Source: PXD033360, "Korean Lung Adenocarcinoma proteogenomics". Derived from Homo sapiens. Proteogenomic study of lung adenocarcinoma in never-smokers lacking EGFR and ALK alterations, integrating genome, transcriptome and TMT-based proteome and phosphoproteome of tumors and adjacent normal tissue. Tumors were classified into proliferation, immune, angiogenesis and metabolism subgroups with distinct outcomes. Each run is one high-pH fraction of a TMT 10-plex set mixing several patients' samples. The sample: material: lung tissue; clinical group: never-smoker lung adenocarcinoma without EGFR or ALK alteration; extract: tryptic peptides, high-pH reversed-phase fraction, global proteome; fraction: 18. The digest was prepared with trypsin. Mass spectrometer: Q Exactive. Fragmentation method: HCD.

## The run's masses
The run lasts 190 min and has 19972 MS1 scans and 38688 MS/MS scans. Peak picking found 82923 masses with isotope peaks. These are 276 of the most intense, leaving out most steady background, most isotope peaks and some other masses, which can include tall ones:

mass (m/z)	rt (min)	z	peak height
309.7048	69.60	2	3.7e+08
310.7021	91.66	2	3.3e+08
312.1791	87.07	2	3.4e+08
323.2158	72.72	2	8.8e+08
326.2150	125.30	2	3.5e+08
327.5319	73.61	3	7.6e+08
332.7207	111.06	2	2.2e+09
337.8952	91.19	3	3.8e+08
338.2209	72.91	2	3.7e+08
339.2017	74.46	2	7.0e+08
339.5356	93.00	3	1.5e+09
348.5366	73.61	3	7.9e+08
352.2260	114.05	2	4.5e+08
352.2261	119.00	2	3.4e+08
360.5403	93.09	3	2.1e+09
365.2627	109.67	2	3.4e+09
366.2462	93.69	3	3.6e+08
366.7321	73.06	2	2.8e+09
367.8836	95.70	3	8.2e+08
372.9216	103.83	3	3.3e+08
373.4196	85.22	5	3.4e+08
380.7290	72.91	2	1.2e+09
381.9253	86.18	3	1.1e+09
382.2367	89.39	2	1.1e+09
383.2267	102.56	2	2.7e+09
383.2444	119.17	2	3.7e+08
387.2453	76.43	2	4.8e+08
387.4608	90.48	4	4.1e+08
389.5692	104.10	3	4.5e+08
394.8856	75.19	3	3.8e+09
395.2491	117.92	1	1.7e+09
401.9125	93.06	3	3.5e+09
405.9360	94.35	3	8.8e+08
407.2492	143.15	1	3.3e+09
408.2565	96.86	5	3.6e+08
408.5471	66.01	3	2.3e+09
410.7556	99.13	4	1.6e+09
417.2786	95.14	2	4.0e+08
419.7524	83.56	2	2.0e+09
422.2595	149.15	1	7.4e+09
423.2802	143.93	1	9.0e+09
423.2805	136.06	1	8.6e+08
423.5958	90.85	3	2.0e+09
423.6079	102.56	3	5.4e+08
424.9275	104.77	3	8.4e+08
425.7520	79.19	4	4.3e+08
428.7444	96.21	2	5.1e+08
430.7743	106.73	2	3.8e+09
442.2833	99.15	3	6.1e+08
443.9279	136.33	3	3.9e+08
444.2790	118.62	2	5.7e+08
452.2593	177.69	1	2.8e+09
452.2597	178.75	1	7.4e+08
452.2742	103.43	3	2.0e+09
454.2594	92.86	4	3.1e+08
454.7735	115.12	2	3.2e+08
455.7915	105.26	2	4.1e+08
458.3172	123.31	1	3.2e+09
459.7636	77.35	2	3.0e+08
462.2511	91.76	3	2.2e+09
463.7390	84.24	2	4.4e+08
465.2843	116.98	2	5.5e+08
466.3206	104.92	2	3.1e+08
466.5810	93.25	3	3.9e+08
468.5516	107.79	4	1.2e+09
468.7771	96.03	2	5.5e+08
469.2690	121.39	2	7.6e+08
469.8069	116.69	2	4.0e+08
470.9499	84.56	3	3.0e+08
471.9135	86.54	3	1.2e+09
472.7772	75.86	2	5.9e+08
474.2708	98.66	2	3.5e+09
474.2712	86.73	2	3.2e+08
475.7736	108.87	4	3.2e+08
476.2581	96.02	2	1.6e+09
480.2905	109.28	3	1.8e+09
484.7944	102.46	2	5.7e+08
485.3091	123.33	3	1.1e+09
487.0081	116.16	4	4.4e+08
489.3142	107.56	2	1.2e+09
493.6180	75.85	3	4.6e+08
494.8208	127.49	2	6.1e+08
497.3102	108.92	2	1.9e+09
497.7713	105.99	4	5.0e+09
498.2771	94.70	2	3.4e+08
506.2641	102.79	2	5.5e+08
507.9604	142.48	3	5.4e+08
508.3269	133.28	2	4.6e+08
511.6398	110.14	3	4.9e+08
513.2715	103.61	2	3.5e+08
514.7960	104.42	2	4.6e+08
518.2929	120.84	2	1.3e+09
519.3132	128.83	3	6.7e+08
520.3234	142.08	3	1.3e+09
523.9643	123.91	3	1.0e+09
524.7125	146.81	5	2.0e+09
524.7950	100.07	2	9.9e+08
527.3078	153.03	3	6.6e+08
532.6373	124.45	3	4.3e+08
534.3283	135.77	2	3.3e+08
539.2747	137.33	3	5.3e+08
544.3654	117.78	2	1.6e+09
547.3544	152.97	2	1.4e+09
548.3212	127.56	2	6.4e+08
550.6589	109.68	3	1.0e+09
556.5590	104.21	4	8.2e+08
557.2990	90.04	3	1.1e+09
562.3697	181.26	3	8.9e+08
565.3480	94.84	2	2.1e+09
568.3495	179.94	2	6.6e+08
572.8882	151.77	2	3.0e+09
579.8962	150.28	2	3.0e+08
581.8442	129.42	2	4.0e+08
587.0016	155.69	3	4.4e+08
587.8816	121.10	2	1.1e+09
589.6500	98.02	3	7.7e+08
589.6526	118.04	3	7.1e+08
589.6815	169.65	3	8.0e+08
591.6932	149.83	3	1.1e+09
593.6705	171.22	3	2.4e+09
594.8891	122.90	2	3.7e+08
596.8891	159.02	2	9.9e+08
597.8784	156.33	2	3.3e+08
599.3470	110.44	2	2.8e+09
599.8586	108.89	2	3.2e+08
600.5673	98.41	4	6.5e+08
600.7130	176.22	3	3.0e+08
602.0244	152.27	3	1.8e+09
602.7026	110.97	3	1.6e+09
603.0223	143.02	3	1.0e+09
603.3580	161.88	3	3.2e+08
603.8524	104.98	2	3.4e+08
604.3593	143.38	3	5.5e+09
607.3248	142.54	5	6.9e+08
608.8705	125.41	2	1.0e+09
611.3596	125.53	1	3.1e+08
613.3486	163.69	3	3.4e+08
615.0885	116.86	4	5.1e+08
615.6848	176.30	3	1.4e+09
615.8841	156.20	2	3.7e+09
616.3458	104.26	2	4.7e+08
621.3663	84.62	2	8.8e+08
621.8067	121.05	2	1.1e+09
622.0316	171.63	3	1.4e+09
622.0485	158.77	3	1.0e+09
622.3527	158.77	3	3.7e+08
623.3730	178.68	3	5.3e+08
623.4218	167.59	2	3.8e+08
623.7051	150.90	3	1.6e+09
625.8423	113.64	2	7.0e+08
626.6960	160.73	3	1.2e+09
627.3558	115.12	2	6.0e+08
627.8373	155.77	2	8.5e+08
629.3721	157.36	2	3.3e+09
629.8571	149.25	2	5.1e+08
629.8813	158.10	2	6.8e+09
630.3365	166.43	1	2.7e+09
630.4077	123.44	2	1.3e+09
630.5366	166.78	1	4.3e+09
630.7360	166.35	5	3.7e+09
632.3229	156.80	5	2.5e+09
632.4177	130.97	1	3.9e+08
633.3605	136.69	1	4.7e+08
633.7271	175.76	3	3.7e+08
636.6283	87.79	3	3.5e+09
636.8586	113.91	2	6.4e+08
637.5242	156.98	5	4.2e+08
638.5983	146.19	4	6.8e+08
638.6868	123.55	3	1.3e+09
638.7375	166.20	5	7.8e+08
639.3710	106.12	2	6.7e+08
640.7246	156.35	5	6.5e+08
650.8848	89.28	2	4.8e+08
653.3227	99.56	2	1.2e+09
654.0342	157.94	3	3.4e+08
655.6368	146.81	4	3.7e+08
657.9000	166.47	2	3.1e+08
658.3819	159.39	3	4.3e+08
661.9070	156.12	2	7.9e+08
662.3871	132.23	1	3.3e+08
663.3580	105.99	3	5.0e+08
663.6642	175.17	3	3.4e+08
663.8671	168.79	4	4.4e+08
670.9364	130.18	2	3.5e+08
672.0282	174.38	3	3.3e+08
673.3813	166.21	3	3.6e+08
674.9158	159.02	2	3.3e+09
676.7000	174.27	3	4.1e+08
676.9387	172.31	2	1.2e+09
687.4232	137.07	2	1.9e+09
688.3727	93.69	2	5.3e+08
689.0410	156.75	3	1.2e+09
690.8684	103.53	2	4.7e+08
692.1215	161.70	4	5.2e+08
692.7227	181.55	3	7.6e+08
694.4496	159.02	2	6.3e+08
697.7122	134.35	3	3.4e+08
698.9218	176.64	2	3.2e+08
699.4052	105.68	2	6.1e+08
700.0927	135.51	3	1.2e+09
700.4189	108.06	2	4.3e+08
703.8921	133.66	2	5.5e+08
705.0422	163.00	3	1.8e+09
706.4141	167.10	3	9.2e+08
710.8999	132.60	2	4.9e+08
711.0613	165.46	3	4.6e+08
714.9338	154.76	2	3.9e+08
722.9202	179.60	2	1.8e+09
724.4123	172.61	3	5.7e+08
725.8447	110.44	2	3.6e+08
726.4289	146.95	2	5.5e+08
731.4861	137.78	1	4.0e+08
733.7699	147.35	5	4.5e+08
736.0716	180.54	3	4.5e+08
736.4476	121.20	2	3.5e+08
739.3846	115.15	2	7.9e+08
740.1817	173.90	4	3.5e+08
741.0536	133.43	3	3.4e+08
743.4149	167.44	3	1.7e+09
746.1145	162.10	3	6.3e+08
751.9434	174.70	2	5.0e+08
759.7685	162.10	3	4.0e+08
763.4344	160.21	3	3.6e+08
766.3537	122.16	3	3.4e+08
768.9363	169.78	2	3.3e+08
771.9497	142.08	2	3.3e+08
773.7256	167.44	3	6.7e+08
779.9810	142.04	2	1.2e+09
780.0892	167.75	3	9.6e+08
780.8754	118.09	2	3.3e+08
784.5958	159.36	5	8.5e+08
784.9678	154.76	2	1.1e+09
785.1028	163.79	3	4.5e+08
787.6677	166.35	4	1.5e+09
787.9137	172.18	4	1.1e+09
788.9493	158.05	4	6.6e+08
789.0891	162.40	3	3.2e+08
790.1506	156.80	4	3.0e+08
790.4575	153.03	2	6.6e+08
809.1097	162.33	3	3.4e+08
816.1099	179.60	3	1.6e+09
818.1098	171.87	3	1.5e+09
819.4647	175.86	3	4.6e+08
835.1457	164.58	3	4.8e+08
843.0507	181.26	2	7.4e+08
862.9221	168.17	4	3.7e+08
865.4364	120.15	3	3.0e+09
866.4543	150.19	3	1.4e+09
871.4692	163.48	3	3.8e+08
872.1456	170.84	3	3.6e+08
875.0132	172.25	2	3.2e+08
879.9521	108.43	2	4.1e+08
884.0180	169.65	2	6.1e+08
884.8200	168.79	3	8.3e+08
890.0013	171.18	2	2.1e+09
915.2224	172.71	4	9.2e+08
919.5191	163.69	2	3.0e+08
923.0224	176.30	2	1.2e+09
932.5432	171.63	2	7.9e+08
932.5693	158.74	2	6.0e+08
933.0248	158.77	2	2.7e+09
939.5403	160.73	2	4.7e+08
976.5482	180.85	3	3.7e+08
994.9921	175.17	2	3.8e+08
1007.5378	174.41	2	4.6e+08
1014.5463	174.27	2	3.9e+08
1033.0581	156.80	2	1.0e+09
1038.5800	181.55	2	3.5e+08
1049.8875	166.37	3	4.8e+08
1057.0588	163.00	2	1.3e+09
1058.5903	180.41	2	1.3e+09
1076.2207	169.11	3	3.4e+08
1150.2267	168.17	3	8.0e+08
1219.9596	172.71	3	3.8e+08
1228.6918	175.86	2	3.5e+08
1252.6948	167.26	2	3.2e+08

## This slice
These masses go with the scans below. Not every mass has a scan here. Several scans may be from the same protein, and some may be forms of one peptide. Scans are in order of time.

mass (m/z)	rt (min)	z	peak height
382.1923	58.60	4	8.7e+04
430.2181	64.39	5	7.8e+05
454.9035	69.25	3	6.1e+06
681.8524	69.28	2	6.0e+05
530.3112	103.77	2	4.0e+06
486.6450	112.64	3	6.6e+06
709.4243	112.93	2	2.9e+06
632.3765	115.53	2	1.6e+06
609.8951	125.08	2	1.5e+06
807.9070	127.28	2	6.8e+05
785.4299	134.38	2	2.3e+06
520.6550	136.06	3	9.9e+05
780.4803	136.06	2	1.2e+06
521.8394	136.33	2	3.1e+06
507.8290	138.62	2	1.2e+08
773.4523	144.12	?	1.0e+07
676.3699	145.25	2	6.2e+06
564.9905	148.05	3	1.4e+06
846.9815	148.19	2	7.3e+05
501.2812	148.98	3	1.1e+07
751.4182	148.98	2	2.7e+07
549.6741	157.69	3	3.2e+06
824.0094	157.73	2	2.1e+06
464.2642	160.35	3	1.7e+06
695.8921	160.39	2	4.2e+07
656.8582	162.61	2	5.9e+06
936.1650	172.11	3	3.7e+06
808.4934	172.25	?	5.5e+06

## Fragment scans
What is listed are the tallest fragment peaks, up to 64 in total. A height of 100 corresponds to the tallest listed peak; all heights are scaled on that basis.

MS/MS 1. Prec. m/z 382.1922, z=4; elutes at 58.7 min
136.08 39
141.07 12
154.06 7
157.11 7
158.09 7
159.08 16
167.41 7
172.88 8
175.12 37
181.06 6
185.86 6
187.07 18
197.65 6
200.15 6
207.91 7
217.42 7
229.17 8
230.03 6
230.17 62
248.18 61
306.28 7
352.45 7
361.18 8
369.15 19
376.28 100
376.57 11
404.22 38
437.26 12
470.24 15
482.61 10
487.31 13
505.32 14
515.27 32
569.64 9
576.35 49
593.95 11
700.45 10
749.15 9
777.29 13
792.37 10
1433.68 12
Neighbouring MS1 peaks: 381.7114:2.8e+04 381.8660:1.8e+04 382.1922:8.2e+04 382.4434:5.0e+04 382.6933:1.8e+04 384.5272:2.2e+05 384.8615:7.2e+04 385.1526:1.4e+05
Top hit: unknown

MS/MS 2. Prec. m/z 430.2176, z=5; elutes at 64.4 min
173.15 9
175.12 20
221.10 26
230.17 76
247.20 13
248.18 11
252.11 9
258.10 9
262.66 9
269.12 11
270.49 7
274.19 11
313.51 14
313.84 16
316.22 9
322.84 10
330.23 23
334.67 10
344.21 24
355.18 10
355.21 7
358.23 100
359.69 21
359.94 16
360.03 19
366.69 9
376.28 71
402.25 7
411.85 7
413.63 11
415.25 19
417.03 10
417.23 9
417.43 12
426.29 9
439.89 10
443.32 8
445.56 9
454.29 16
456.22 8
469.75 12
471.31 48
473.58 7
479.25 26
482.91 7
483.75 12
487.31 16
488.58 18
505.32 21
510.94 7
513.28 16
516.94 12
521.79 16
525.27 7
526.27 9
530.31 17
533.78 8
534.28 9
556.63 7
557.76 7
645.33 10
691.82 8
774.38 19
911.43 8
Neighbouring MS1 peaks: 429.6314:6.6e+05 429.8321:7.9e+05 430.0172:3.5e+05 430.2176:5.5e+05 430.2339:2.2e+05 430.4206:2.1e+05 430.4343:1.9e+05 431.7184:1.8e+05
Top hit: [+229.1629]-QLVMNHM[+15.9949]HHEDQQVR, 45% or [+229.1629]-QLVM[+15.9949]NHMHHEDQQVR, 45%
Same sequence; the site is what is uncertain.
Protein: V-type proton ATPase subunit H (ATP6V1H, Q9UI12)
Ions assigned for the first candidate:
175.12 → y1
230.17 → tag ion
274.19 → y2
330.23 → a1
358.23 → b1
402.25 → y3
443.32 → a2
454.29 → b2-NH3
456.22 → y7 2+
471.31 → b2
513.28 → y4-NH3
530.31 → y4
645.33 → y5
774.38 → y6
911.43 → y7

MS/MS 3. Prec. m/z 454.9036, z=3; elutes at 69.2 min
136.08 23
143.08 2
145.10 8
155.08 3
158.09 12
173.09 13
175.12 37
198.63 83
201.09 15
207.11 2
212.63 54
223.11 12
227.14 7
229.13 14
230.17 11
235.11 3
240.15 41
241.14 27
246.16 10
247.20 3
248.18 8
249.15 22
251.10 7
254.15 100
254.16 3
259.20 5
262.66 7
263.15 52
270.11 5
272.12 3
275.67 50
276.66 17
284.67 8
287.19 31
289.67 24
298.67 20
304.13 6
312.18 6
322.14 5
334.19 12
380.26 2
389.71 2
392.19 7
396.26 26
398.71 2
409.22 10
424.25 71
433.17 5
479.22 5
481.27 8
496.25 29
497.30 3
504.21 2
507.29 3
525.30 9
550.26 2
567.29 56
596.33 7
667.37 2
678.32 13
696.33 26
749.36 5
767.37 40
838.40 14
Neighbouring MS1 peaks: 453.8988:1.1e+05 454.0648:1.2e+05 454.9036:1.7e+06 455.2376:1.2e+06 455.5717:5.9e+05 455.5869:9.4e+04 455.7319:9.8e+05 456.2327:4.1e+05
Top hit: [+229.1629]-GHTAAEASYAR, 99%
Protein: Unconventional myosin-Ig (MYO1G, B0I1T2)
Ions assigned:
136.08 → Imm-Y
143.08 → AA internal
145.10 → TA-CO internal
155.08 → TA-H2O internal
158.09 → y1-NH3
173.09 → TA internal
175.12 → y1
201.09 → AE internal
207.11 → YA-CO internal
212.63 → b2 2+
223.11 → SY-CO internal
229.13 → y2-NH3
230.17 → tag ion
235.11 → YA internal
246.16 → y2
251.10 → SY internal
254.15 → b3-H2O 2+
259.20 → a1
263.15 → b3 2+
272.12 → AAE internal
287.19 → b1
289.67 → b4-H2O 2+
298.67 → b4 2+
304.13 → ASY-H2O internal
322.14 → ASY internal
334.19 → b5 2+
389.71 → b6-H2O 2+
392.19 → y3-NH3
396.26 → a2
398.71 → b6 2+
409.22 → y3
424.25 → b2
479.22 → y4-NH3
496.25 → y4
497.30 → a3
507.29 → b3-H2O
525.30 → b3
550.26 → y5-NH3
567.29 → y5
596.33 → b4
667.37 → b5
678.32 → y6-H2O
696.33 → y6
749.36 → y7-H2O
767.37 → y7
838.40 → y8

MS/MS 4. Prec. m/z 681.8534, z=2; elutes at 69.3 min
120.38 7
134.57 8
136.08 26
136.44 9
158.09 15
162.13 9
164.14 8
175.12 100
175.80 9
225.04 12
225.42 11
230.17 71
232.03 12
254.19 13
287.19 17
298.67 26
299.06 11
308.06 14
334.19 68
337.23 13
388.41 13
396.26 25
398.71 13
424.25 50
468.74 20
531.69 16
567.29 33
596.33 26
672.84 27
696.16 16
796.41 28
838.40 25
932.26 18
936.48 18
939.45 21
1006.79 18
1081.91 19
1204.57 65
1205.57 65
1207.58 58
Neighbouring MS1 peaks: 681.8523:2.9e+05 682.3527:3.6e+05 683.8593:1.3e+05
The same neutral mass as scan 3, in a different charge state and at about the same time. The peaks in common include scan 3's b1, b2, b4, b5 2+, b6 2+, y1, y5 and y8.
Top hit: [+229.1629]-GHTAAEASYAR, 99%
Protein: Unconventional myosin-Ig (MYO1G, B0I1T2)
Ions assigned:
136.08 → Imm-Y
158.09 → y1-NH3
175.12 → y1
230.17 → tag ion
287.19 → b1
334.19 → b5 2+
396.26 → a2
398.71 → b6 2+
424.25 → b2
468.74 → b8-H2O 2+
567.29 → y5
596.33 → b4
672.84 → p-H2O 2+
796.41 → b6
838.40 → y8
936.48 → b8-H2O
939.45 → y9

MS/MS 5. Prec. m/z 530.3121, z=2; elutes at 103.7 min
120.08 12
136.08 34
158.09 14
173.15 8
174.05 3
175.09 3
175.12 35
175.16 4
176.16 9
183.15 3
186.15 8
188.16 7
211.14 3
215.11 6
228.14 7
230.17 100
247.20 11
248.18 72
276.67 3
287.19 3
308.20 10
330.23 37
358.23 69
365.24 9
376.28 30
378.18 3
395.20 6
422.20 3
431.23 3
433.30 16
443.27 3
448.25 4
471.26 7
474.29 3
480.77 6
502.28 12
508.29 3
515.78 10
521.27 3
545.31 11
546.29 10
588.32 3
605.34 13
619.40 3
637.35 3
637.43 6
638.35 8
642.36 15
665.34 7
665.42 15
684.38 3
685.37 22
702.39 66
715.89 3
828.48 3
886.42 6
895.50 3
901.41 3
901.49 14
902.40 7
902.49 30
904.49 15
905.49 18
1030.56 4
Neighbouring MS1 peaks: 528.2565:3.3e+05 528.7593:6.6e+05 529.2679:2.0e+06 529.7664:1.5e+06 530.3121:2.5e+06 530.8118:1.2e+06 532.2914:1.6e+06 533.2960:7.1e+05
Top hit: [+229.1629]-QPPLYGR, 99%
Protein: Unconventional myosin-Ig (MYO1G, B0I1T2)
Ions assigned:
136.08 → Imm-Y
158.09 → y1-NH3
175.12 → y1
215.11 → y2-NH3
230.17 → tag ion
308.20 → PPL internal
330.23 → a1
358.23 → b1
378.18 → y3-NH3
395.20 → y3
431.23 → PLYG internal
471.26 → PPLY internal
508.29 → y4
588.32 → y5-NH3
605.34 → y5
637.43 → a4
665.42 → b4
685.37 → y6-NH3
702.39 → y6
828.48 → b5

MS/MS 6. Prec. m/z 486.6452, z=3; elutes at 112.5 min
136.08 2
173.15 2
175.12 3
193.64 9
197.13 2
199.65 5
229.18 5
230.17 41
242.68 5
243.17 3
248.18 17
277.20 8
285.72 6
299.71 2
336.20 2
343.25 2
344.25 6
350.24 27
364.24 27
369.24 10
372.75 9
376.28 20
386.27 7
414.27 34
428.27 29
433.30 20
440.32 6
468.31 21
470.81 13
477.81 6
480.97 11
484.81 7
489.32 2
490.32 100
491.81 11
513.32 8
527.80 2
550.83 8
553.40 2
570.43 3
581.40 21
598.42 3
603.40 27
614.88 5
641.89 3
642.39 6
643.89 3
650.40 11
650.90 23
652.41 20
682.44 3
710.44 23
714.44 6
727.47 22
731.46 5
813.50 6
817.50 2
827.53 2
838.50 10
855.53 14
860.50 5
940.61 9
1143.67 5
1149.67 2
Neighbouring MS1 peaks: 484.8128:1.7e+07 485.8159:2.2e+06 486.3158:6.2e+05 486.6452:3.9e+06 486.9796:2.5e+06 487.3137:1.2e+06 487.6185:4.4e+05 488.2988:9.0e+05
Top hit: [+229.1629]-RVIEQLGGK[+229.1629], 99%
Protein: V-type proton ATPase subunit H (ATP6V1H, Q9UI12)
Ions assigned:
193.64 → b1 2+
230.17 → tag ion
243.17 → b2 2+
299.71 → b3 2+
364.24 → b4 2+
376.28 → y1
386.27 → b1
428.27 → b5 2+
433.30 → y2
468.31 → b2-NH3
480.97 → p-NH3 3+
484.81 → b6 2+
490.32 → y3
513.32 → b7 2+
570.43 → a3
581.40 → b3-NH3
598.42 → b3
603.40 → y4
710.44 → b4-NH3
714.44 → y5-NH3
727.47 → b4
731.46 → y5
827.53 → a5
838.50 → b5-NH3
855.53 → b5
860.50 → y6

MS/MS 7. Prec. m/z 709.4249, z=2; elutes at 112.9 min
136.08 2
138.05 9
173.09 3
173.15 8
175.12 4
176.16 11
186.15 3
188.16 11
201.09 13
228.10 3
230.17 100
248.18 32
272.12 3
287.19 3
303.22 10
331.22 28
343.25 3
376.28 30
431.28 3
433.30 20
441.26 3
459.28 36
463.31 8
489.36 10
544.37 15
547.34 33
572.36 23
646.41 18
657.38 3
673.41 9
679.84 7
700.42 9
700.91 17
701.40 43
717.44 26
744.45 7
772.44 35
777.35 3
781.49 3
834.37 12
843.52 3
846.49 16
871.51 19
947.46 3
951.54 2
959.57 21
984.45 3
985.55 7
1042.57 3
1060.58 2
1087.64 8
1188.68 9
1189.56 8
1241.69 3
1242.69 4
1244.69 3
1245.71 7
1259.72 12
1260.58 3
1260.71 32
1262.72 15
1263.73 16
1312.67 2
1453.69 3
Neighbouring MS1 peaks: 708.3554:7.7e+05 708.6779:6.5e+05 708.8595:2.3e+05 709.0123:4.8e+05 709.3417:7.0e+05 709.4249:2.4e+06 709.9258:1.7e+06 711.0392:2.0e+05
Top hit: [+229.1629]-TQLEAVNGK[+229.1629], 99%
Protein: Heat shock 70 kDa protein 12B (HSPA12B, Q96MM6)
Ions assigned:
173.09 → EA-CO internal
201.09 → EA internal
230.17 → tag ion
303.22 → a1
331.22 → b1
376.28 → y1
431.28 → a2
433.30 → y2
441.26 → b2-H2O
459.28 → b2
544.37 → a3
547.34 → y3
572.36 → b3
646.41 → y4
673.41 → a4
700.42 → p-H2O 2+
700.91 → p-NH3 2+
701.40 → b4
717.44 → y5
744.45 → a5
772.44 → b5
843.52 → a6
846.49 → y6
871.51 → b6
959.57 → y7
985.55 → b7
1042.57 → b8
1087.64 → y8

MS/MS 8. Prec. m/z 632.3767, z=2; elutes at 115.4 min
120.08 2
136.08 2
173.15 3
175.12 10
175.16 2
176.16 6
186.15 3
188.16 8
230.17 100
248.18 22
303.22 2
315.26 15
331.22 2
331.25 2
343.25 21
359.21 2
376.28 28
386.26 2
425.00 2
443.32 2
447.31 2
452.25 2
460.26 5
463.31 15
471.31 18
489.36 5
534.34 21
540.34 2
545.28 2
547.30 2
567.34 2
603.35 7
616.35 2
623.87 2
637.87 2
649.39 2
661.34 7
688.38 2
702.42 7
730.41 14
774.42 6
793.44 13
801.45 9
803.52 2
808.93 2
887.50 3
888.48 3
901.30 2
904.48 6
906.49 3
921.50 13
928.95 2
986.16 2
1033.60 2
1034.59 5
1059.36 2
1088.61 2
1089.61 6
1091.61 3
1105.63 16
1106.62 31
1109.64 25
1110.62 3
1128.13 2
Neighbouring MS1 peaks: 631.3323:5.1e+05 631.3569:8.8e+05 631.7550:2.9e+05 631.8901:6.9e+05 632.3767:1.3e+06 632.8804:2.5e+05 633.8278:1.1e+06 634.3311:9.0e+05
Top hit: [+229.1629]-LQC[+57.0215]VASK[+229.1629], 95%
Protein: A-kinase anchor protein 9 (AKAP9, Q99996)
Ions assigned:
230.17 → tag ion
315.26 → a1
343.25 → b1
376.28 → y1
443.32 → a2
452.25 → y6-H2O 2+
463.31 → y2
471.31 → b2
534.34 → y3
603.35 → a3
623.87 → p-NH3 2+
702.42 → a4
730.41 → b4
793.44 → y5
801.45 → b5
888.48 → b6
904.48 → y6-NH3
921.50 → y6

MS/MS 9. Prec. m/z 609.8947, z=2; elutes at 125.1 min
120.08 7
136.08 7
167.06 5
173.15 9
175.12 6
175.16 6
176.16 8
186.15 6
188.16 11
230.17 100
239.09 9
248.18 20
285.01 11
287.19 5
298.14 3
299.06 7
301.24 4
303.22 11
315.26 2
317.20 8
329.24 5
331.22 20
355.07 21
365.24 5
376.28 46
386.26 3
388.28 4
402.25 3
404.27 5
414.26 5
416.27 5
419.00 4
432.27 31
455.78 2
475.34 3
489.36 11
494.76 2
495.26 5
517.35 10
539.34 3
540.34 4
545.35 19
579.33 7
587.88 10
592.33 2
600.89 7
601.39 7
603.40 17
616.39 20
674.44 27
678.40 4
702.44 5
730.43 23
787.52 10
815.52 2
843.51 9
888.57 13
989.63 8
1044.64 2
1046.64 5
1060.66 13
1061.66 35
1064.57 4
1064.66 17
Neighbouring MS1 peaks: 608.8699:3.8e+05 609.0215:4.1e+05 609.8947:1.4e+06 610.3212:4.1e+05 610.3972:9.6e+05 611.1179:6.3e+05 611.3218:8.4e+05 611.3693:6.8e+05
Top hit: [+229.1629]-TTIANLK[+229.1629], 99%
Protein: Mechanosensitive cation channel TMEM63B (TMEM63B, Q5T3F8)
Ions assigned:
230.17 → tag ion
303.22 → a1
331.22 → b1
376.28 → y1
404.27 → a2
414.26 → b2-H2O
432.27 → b2
489.36 → y2
517.35 → a3
545.35 → b3
600.89 → p-H2O 2+
601.39 → p-NH3 2+
603.40 → y3
616.39 → b4
674.44 → y4
702.44 → a5
730.43 → b5
787.52 → y5
815.52 → a6
843.51 → b6
888.57 → y6

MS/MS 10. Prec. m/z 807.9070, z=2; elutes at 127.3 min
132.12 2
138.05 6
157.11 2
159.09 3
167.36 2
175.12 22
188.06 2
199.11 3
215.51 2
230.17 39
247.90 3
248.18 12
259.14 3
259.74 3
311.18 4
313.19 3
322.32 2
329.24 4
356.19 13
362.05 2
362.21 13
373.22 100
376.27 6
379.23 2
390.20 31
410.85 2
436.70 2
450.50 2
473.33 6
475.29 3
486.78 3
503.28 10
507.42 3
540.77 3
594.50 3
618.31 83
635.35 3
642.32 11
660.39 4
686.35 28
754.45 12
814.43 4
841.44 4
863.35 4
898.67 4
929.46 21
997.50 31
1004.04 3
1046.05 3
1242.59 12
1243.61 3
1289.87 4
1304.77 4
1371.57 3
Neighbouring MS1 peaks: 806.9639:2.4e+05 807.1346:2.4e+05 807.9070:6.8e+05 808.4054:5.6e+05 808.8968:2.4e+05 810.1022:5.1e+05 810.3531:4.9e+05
Top hit: [+229.1629]-C[+57.0215]LDPVDTPN[+0.9840]PTR, 99%
Protein: Antileukoproteinase (SLPI, P03973)
Ions assigned:
157.11 → y1-H2O
175.12 → y1
199.11 → TP internal
230.17 → tag ion
259.14 → y2-NH3
356.19 → y3-NH3
362.21 → a1
373.22 → y3
390.20 → b1
475.29 → a2
503.28 → b2
618.31 → b3
686.35 → y6
814.43 → b5
929.46 → b6
997.50 → y9
1242.59 → b9

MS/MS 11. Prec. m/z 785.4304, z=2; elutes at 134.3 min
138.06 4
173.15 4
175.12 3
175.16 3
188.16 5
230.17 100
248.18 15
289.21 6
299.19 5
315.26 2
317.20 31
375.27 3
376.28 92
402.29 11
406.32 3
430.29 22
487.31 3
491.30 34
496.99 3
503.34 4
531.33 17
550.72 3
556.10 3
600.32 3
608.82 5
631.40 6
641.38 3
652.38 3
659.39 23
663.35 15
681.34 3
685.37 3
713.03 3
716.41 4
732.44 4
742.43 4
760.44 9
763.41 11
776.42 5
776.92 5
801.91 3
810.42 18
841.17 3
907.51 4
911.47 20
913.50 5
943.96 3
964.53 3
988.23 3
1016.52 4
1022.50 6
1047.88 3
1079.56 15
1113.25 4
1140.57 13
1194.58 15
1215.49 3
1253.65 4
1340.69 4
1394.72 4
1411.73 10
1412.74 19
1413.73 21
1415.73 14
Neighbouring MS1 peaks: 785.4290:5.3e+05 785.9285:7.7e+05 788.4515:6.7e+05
Top hit: [+229.1629]-SLTQTFGDDK[+229.1629], 99%
Protein: DIS3-like exonuclease 2 (DIS3L2, Q8IYB7)
Ions assigned:
230.17 → tag ion
289.21 → a1
317.20 → b1
376.28 → y1
402.29 → a2
430.29 → b2
491.30 → y2
503.34 → a3
531.33 → b3
631.40 → a4
641.38 → b4-H2O
659.39 → b4
663.35 → y4
732.44 → a5
742.43 → b5-H2O
760.44 → b5
776.42 → p-H2O 2+
776.92 → p-H2O 2+ iso1
810.42 → y5
907.51 → b6
911.47 → y6
964.53 → b7
1022.50 → y7-NH3
1079.56 → b8
1140.57 → y8
1194.58 → b9
1253.65 → y9

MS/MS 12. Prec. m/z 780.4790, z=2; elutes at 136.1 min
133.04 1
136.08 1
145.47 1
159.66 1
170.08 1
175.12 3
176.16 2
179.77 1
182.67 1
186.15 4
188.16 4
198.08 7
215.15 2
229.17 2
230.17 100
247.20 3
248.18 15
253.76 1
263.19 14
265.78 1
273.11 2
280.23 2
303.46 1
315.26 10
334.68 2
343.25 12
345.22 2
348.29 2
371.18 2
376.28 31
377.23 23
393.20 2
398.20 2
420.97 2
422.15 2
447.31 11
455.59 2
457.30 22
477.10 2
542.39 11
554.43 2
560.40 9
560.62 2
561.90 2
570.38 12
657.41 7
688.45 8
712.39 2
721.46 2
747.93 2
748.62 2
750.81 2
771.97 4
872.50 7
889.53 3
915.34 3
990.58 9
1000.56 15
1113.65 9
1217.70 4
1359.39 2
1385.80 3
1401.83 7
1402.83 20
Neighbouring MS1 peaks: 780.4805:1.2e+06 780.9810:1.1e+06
Top hit: [+229.1629]-INISSQQLAK[+229.1629], 99%
Protein: Carbonic anhydrase 13 (CA13, Q8N1Q1)
Ions assigned:
230.17 → tag ion
315.26 → a1
343.25 → b1
376.28 → y1
447.31 → y2
457.30 → b2
542.39 → a3
560.40 → y3
570.38 → b3
657.41 → b4
688.45 → y4
771.97 → p-NH3 2+
872.50 → b6
990.58 → y7
1000.56 → b7
1113.65 → b8
1217.70 → y9

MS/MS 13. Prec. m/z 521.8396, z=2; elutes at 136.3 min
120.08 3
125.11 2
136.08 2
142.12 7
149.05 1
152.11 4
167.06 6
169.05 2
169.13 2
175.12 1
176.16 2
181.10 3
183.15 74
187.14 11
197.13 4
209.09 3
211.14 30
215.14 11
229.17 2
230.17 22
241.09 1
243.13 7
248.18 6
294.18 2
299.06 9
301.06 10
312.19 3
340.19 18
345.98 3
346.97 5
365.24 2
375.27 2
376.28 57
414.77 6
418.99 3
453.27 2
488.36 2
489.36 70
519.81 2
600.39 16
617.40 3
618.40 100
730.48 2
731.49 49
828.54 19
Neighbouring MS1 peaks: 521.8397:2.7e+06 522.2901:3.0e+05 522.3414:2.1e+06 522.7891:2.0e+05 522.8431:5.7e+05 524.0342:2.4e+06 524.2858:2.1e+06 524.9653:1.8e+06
Top hit: LTPLELK[+229.1629], 50% or LTPLEIK[+229.1629], 50%
The I/L forms fit the peaks equally well.
Protein: CD2-associated protein (CD2AP, Q9Y5K6) (or a close relative)
Ions assigned for the first candidate:
183.15 → PL-CO internal
187.14 → a2
197.13 → b2-H2O
211.14 → PL internal
215.14 → b2
230.17 → tag ion
243.13 → LE internal
294.18 → b3-H2O
312.19 → b3
340.19 → PLE internal
376.28 → y1
414.77 → y5 2+
453.27 → PLEL internal
489.36 → y2
600.39 → y3-H2O
618.40 → y3
731.49 → y4
828.54 → y5

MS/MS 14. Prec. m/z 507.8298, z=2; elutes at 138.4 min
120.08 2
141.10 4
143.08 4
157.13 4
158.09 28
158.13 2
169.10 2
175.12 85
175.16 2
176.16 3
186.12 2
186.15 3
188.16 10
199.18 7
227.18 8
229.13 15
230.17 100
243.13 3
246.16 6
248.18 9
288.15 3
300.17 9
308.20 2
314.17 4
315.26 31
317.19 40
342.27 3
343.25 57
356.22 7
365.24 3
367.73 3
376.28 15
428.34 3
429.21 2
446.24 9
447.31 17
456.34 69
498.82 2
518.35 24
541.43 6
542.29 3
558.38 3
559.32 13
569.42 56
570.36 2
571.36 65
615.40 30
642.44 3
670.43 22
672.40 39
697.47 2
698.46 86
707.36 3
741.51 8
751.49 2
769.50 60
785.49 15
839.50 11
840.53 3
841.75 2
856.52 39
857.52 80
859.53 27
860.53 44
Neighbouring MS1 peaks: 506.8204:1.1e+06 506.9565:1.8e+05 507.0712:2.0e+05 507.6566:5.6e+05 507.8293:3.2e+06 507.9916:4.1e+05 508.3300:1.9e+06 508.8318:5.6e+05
Top hit: [+229.1629]-ILLEAAR, 60% or [+229.1629]-ILIEAAR, 35%
The I/L forms fit the peaks equally well.
Protein: 4-trimethylaminobutyraldehyde dehydrogenase (ALDH9A1, P49189) (or a close relative)
Ions assigned for the first candidate:
143.08 → AA internal
158.09 → y1-NH3
175.12 → y1
199.18 → LL-CO internal
227.18 → LL internal
229.13 → y2-NH3
230.17 → tag ion
243.13 → LE internal
246.16 → y2
300.17 → y3-NH3
314.17 → LEA internal
315.26 → a1
317.19 → y3
343.25 → b1
356.22 → LLE internal
428.34 → a2
429.21 → y4-NH3
446.24 → y4
456.34 → b2
498.82 → p-H2O 2+
541.43 → a3
542.29 → y5-NH3
559.32 → y5
569.42 → b3
672.40 → y6
698.46 → b4
741.51 → a5
751.49 → b5-H2O
769.50 → b5
840.53 → b6

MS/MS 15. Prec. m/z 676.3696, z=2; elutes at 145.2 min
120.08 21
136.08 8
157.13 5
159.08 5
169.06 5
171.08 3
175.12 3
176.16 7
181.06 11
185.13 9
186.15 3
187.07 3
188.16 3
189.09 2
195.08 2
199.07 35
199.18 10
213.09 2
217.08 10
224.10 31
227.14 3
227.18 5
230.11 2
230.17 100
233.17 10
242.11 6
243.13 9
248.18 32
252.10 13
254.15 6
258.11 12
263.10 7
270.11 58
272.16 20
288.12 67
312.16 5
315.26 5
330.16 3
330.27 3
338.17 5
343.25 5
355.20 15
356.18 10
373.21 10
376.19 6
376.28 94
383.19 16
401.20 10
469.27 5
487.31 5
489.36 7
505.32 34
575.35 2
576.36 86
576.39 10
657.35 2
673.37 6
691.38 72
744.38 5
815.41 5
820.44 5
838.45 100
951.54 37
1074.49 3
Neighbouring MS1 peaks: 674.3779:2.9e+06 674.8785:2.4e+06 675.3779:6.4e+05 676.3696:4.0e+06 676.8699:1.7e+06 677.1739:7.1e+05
Top hit: ESALLFDAEK[+229.1629], 99%
Protein: Endoplasmic reticulum aminopeptidase 1 (ERAP1, Q9NZ08)
Ions assigned:
120.08 → Imm-F
157.13 → AL-CO internal
159.08 → SA internal
185.13 → AL internal
187.07 → DA internal
189.09 → a2
199.07 → b2-H2O
199.18 → LL-CO internal
217.08 → b2
227.18 → LL internal
230.17 → tag ion
254.15 → SAL-H2O internal
263.10 → FD internal
270.11 → b3-H2O
272.16 → SAL internal
288.12 → b3
373.21 → a4
376.19 → LFD internal
376.28 → y1
383.19 → b4-H2O
401.20 → b4
487.31 → y2-H2O
505.32 → y2
576.36 → y3
673.37 → y4-H2O
691.38 → y4
820.44 → y5-H2O
838.45 → y5
951.54 → y6

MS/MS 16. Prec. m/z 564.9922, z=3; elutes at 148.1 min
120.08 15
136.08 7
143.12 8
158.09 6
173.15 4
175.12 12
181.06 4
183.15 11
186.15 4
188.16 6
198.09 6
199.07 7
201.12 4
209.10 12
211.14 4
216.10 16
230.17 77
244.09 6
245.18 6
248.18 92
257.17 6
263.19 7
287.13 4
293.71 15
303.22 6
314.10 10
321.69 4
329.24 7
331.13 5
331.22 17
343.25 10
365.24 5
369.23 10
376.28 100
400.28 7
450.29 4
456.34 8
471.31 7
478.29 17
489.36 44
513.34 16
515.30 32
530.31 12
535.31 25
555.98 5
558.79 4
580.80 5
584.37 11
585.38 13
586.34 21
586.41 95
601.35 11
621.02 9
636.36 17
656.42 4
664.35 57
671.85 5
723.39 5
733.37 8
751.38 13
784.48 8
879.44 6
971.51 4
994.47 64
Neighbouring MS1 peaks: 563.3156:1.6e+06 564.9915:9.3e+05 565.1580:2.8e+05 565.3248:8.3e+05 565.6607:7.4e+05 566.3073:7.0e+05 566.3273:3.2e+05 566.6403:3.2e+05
Top hit: [+229.1629]-TFGESQDLPLK[+229.1629], 99%
Protein: Transcription regulator protein BACH1 (BACH1, O14867)
Ions assigned:
120.08 → Imm-F
183.15 → LP-CO internal
198.09 → SQ-H2O internal
211.14 → LP internal
216.10 → SQ internal
230.17 → tag ion
244.09 → QD internal
245.18 → y2 2+
293.71 → y3 2+
303.22 → a1
331.13 → SQD internal
331.22 → b1
376.28 → y1
450.29 → a2
478.29 → b2
489.36 → y2
535.31 → b3
586.41 → y3
636.36 → a4
664.35 → b4
723.39 → a5
733.37 → b5-H2O
751.38 → b5
879.44 → b6
994.47 → b7

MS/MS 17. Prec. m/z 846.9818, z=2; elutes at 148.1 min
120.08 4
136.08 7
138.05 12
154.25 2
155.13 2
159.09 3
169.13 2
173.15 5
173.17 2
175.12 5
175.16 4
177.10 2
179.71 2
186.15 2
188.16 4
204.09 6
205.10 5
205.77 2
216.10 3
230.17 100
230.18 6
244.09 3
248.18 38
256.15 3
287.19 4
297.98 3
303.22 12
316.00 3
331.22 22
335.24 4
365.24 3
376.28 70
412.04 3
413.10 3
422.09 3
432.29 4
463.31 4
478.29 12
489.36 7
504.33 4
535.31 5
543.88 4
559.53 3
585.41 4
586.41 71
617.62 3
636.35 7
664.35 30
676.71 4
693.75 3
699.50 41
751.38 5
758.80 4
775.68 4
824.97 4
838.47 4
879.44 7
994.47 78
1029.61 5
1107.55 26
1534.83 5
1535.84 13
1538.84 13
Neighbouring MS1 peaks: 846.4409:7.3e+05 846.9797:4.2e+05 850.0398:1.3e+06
Same neutral mass as scan 16, in a different charge state and at about the same time. Recurring here: scan 16's b3, b4, b5, b6, b7, y1, y2 and y3.
Top hit: [+229.1629]-TFGESQDLPLK[+229.1629], 99%
Protein: Transcription regulator protein BACH1 (BACH1, O14867)
Ions assigned:
120.08 → Imm-F
177.10 → FG-CO internal
205.10 → FG internal
216.10 → SQ internal
230.17 → tag ion
244.09 → QD internal
303.22 → a1
331.22 → b1
376.28 → y1
478.29 → b2
489.36 → y2
535.31 → b3
586.41 → y3
636.35 → a4
664.35 → b4
699.50 → y4
751.38 → b5
838.47 → p-NH3 2+
879.44 → b6
994.47 → b7
1029.61 → y7
1107.55 → b8

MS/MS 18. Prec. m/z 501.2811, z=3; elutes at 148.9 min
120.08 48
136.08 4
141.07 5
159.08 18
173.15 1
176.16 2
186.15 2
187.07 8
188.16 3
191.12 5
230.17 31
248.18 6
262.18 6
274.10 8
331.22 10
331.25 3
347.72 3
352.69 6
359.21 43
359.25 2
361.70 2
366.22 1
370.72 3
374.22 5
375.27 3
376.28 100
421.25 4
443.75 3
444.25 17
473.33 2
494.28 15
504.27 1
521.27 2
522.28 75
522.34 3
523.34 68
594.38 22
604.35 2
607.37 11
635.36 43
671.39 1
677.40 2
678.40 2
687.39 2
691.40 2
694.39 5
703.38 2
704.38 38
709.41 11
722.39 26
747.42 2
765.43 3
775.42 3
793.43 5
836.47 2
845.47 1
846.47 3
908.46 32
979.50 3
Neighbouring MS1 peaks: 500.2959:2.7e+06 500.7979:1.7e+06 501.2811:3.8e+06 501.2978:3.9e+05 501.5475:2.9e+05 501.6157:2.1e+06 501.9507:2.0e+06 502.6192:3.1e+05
Top hit: [+229.1629]-EYLSADAFK[+229.1629], 99%
Protein: Endoplasmic reticulum aminopeptidase 1 (ERAP1, Q9NZ08)
Ions assigned:
120.08 → Imm-F
136.08 → Imm-Y
141.07 → SA-H2O internal
159.08 → SA internal
187.07 → AD internal
230.17 → tag ion
262.18 → y2 2+
274.10 → SAD internal
331.22 → a1
359.21 → b1
359.25 → y1-NH3
376.28 → y1
494.28 → a2
504.27 → b2-H2O
522.28 → b2
523.34 → y2
594.38 → y3
607.37 → a3
635.36 → b3
691.40 → y4-H2O
694.39 → a4
704.38 → b4-H2O
709.41 → y4
722.39 → b4
765.43 → a5
775.42 → b5-H2O
793.43 → b5
908.46 → b6
979.50 → b7

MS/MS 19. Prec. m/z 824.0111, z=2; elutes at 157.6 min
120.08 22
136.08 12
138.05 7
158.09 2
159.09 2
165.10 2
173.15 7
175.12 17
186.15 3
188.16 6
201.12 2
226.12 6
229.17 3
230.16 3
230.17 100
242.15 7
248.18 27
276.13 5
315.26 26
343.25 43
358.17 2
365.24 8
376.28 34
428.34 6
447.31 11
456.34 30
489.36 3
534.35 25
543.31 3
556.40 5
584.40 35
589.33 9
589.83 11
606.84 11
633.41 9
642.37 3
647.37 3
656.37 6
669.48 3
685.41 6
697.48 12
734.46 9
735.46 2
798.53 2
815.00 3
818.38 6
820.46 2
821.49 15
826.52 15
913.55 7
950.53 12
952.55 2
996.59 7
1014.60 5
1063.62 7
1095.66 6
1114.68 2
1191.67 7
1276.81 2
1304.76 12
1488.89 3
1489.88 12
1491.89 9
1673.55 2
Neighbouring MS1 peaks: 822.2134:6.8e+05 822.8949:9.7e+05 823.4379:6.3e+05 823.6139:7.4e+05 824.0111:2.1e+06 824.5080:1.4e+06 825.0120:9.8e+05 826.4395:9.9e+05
Top hit: [+229.1629]-LLQLESTVSAK[+229.1629], 99%
Protein: A-kinase anchor protein 9 (AKAP9, Q99996)
Ions assigned:
201.12 → TV internal
230.17 → tag ion
242.15 → LQ internal
315.26 → a1
343.25 → b1
376.28 → y1
428.34 → a2
447.31 → y2
456.34 → b2
534.35 → y3
556.40 → a3
584.40 → b3
633.41 → y4
669.48 → a4
697.48 → b4
734.46 → y5
798.53 → a5
815.00 → p-H2O 2+
821.49 → y6
826.52 → b5
913.55 → b6
950.53 → y7
996.59 → b7-H2O
1014.60 → b7
1063.62 → y8
1095.66 → b8-H2O
1191.67 → y9
1304.76 → y10

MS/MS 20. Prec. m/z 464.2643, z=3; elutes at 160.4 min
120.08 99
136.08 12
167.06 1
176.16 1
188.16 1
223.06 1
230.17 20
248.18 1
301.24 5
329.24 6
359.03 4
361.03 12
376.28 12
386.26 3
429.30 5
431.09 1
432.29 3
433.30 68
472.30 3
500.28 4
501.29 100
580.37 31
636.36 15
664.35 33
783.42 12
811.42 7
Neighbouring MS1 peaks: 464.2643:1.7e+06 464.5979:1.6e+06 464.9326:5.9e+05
Top hit: [+229.1629]-VGDYFFGK[+229.1629], 99%
Protein: Endoplasmic reticulum aminopeptidase 1 (ERAP1, Q9NZ08)
Ions assigned:
120.08 → Imm-F
136.08 → Imm-Y
230.17 → tag ion
301.24 → a1
329.24 → b1
376.28 → y1
386.26 → b2
433.30 → y2
501.29 → b3
580.37 → y3
636.36 → a4
664.35 → b4
783.42 → a5
811.42 → b5

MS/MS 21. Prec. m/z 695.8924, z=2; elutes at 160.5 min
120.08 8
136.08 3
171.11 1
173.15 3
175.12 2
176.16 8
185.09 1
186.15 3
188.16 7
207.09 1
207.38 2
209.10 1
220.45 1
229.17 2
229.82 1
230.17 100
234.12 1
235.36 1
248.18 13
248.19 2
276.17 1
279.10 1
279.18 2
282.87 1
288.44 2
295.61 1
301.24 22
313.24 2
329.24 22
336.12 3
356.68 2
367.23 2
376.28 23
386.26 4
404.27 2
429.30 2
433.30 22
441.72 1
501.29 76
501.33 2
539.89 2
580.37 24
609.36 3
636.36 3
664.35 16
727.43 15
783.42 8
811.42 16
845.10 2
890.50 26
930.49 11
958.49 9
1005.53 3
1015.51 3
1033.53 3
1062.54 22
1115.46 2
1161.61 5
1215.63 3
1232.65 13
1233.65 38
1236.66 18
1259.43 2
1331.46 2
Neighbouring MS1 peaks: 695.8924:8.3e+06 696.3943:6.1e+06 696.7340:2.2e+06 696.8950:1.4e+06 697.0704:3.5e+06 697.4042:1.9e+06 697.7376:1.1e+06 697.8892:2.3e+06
The same neutral mass as scan 20, at another charge and at about the same time. Shared peaks include scan 20's b1, b2, b3, b4, b5, y1, y2 and y3.
Top hit: [+229.1629]-VGDYFFGK[+229.1629], 99%
Protein: Endoplasmic reticulum aminopeptidase 1 (ERAP1, Q9NZ08)
Ions assigned:
120.08 → Imm-F
136.08 → Imm-Y
230.17 → tag ion
279.10 → DY internal
301.24 → a1
329.24 → b1
336.12 → GDY internal
376.28 → y1
386.26 → b2
433.30 → y2
501.29 → b3
580.37 → y3
636.36 → a4
664.35 → b4
727.43 → y4
783.42 → a5
811.42 → b5
890.50 → y5
930.49 → a6
958.49 → b6
1005.53 → y6
1015.51 → b7
1062.54 → y7

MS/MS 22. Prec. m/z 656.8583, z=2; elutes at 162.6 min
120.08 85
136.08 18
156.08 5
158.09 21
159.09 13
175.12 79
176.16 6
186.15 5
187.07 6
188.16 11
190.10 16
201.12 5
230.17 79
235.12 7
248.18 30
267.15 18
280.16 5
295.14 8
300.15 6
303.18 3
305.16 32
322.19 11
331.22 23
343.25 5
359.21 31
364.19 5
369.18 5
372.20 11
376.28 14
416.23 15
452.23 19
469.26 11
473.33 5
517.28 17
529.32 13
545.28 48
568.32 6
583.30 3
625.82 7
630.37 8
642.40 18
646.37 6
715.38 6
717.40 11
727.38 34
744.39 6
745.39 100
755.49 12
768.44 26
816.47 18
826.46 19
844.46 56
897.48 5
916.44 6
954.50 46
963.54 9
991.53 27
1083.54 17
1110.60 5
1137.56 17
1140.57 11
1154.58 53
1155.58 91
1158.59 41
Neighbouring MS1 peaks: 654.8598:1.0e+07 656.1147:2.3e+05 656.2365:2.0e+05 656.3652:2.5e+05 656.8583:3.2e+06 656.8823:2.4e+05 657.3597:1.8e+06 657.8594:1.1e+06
Top hit: [+229.1629]-EGELSVFFR, 99%
Protein: Ubiquitin carboxyl-terminal hydrolase MINDY-1 (MINDY1, Q8N5J2)
Ions assigned:
120.08 → Imm-F
158.09 → y1-NH3
175.12 → y1
187.07 → GE internal
201.12 → LS internal
230.17 → tag ion
267.15 → FF-CO internal
295.14 → FF internal
300.15 → GEL internal
305.16 → y2-NH3
322.19 → y2
331.22 → a1
359.21 → b1
416.23 → b2
452.23 → y3-NH3
469.26 → y3
517.28 → a3
545.28 → b3
568.32 → y4
717.40 → a5
727.38 → b5-H2O
745.39 → b5
768.44 → y6
816.47 → a6
826.46 → b6-H2O
844.46 → b6
897.48 → y7
954.50 → y8
963.54 → a7
991.53 → b7

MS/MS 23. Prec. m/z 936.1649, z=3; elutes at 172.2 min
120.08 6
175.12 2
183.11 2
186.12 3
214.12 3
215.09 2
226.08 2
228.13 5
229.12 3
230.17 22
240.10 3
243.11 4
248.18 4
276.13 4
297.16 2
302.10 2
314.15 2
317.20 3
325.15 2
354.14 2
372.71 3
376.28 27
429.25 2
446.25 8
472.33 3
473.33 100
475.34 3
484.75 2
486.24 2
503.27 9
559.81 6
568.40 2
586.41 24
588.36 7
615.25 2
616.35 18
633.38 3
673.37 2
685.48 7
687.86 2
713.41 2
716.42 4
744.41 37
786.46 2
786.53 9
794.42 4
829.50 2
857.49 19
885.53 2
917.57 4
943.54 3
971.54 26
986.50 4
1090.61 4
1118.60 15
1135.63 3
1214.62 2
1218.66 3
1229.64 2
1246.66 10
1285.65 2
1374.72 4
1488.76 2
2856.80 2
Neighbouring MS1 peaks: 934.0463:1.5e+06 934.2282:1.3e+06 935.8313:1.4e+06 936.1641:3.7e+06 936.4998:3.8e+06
Top hit: [+229.1629]-SEGLQLNFQQNVDDAMTVLPK[+229.1629] with an M+1 precursor, 99%
Protein: Ubiquitin carboxyl-terminal hydrolase MINDY-1 (MINDY1, Q8N5J2)
Ions assigned:
120.08 → Imm-F
186.12 → NV-CO internal
214.12 → NV internal
228.13 → LN internal
230.17 → tag ion
243.11 → QN internal
276.13 → FQ internal
302.10 → DDA internal
317.20 → b1
376.28 → y1
446.25 → b2
473.33 → y2
503.27 → b3
568.40 → y3-H2O
586.41 → y3
588.36 → a4
616.35 → b4
685.48 → y4
716.42 → a5
744.41 → b5
786.53 → y5
829.50 → a6
857.49 → b6
917.57 → y6
943.54 → a7
971.54 → b7
1090.61 → a8
1118.60 → b8
1218.66 → y9
1229.64 → b9-NH3
1246.66 → b9
1374.72 → b10
1488.76 → b11

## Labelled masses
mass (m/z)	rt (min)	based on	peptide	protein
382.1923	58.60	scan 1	unlabelled	-
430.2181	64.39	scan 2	[+229.1629]-QLVMNHM[+15.9949]HHEDQQVR (site uncertain)	ATP6V1H
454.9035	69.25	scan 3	[+229.1629]-GHTAAEASYAR	MYO1G
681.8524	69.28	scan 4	[+229.1629]-GHTAAEASYAR	MYO1G
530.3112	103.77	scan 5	[+229.1629]-QPPLYGR	MYO1G
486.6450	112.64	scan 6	[+229.1629]-RVIEQLGGK[+229.1629]	ATP6V1H
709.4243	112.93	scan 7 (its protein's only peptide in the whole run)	[+229.1629]-TQLEAVNGK[+229.1629]	HSPA12B (rests on one peptide)
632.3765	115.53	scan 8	[+229.1629]-LQC[+57.0215]VASK[+229.1629]	AKAP9
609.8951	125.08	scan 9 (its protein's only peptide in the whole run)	[+229.1629]-TTIANLK[+229.1629]	TMEM63B (rests on one peptide)
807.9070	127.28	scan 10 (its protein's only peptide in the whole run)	[+229.1629]-C[+57.0215]LDPVDTPN[+0.9840]PTR	SLPI (rests on one peptide)
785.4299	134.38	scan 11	[+229.1629]-SLTQTFGDDK[+229.1629]	DIS3L2
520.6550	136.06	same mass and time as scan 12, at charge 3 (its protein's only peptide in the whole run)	[+229.1629]-INISSQQLAK[+229.1629]	CA13 (rests on one peptide)
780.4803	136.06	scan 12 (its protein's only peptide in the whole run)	[+229.1629]-INISSQQLAK[+229.1629]	CA13 (rests on one peptide)
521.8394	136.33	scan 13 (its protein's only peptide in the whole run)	LTPLELK[+229.1629] (I or L uncertain)	CD2AP (or a close relative) (rests on one peptide)
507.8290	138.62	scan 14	[+229.1629]-ILLEAAR (I or L uncertain)	ALDH9A1 (or a close relative)
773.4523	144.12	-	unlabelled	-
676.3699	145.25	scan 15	ESALLFDAEK[+229.1629]	ERAP1
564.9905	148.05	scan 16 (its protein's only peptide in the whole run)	[+229.1629]-TFGESQDLPLK[+229.1629]	BACH1 (rests on one peptide)
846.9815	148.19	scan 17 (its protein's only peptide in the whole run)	[+229.1629]-TFGESQDLPLK[+229.1629]	BACH1 (rests on one peptide)
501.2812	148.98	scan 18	[+229.1629]-EYLSADAFK[+229.1629]	ERAP1
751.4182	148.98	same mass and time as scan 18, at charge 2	[+229.1629]-EYLSADAFK[+229.1629]	ERAP1
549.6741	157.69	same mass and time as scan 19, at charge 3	[+229.1629]-LLQLESTVSAK[+229.1629]	AKAP9
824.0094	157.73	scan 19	[+229.1629]-LLQLESTVSAK[+229.1629]	AKAP9
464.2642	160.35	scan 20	[+229.1629]-VGDYFFGK[+229.1629]	ERAP1
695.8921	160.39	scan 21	[+229.1629]-VGDYFFGK[+229.1629]	ERAP1
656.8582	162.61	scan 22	[+229.1629]-EGELSVFFR	MINDY1
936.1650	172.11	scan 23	[+229.1629]-SEGLQLNFQQNVDDAMTVLPK[+229.1629] with an M+1 precursor	MINDY1
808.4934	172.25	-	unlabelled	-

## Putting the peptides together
- Scans 2 and 6: 2 peptides of V-type proton ATPase subunit H (ATP6V1H, Q9UI12). These scans cover residues 426-449 of its 483 residues.
- Scans 3, 4 and 5: 2 peptides of Unconventional myosin-Ig (MYO1G, B0I1T2). These scans cover residues 342-352 and 764-770 of its 1018 residues.
- Scans 8 and 19: 2 peptides of A-kinase anchor protein 9 (AKAP9, Q99996). These scans cover residues 2501-2511 and 3519-3525 of its 3907 residues.
- Scans 15, 18, 20 and 21: 3 peptides of Endoplasmic reticulum aminopeptidase 1 (ERAP1, Q9NZ08). These scans cover residues 329-338, 396-403 and 450-458 of its 941 residues.
- Scans 22 and 23: 2 peptides of Ubiquitin carboxyl-terminal hydrolase MINDY-1 (MINDY1, Q8N5J2). These scans cover residues 183-203 and 308-316 of its 469 residues.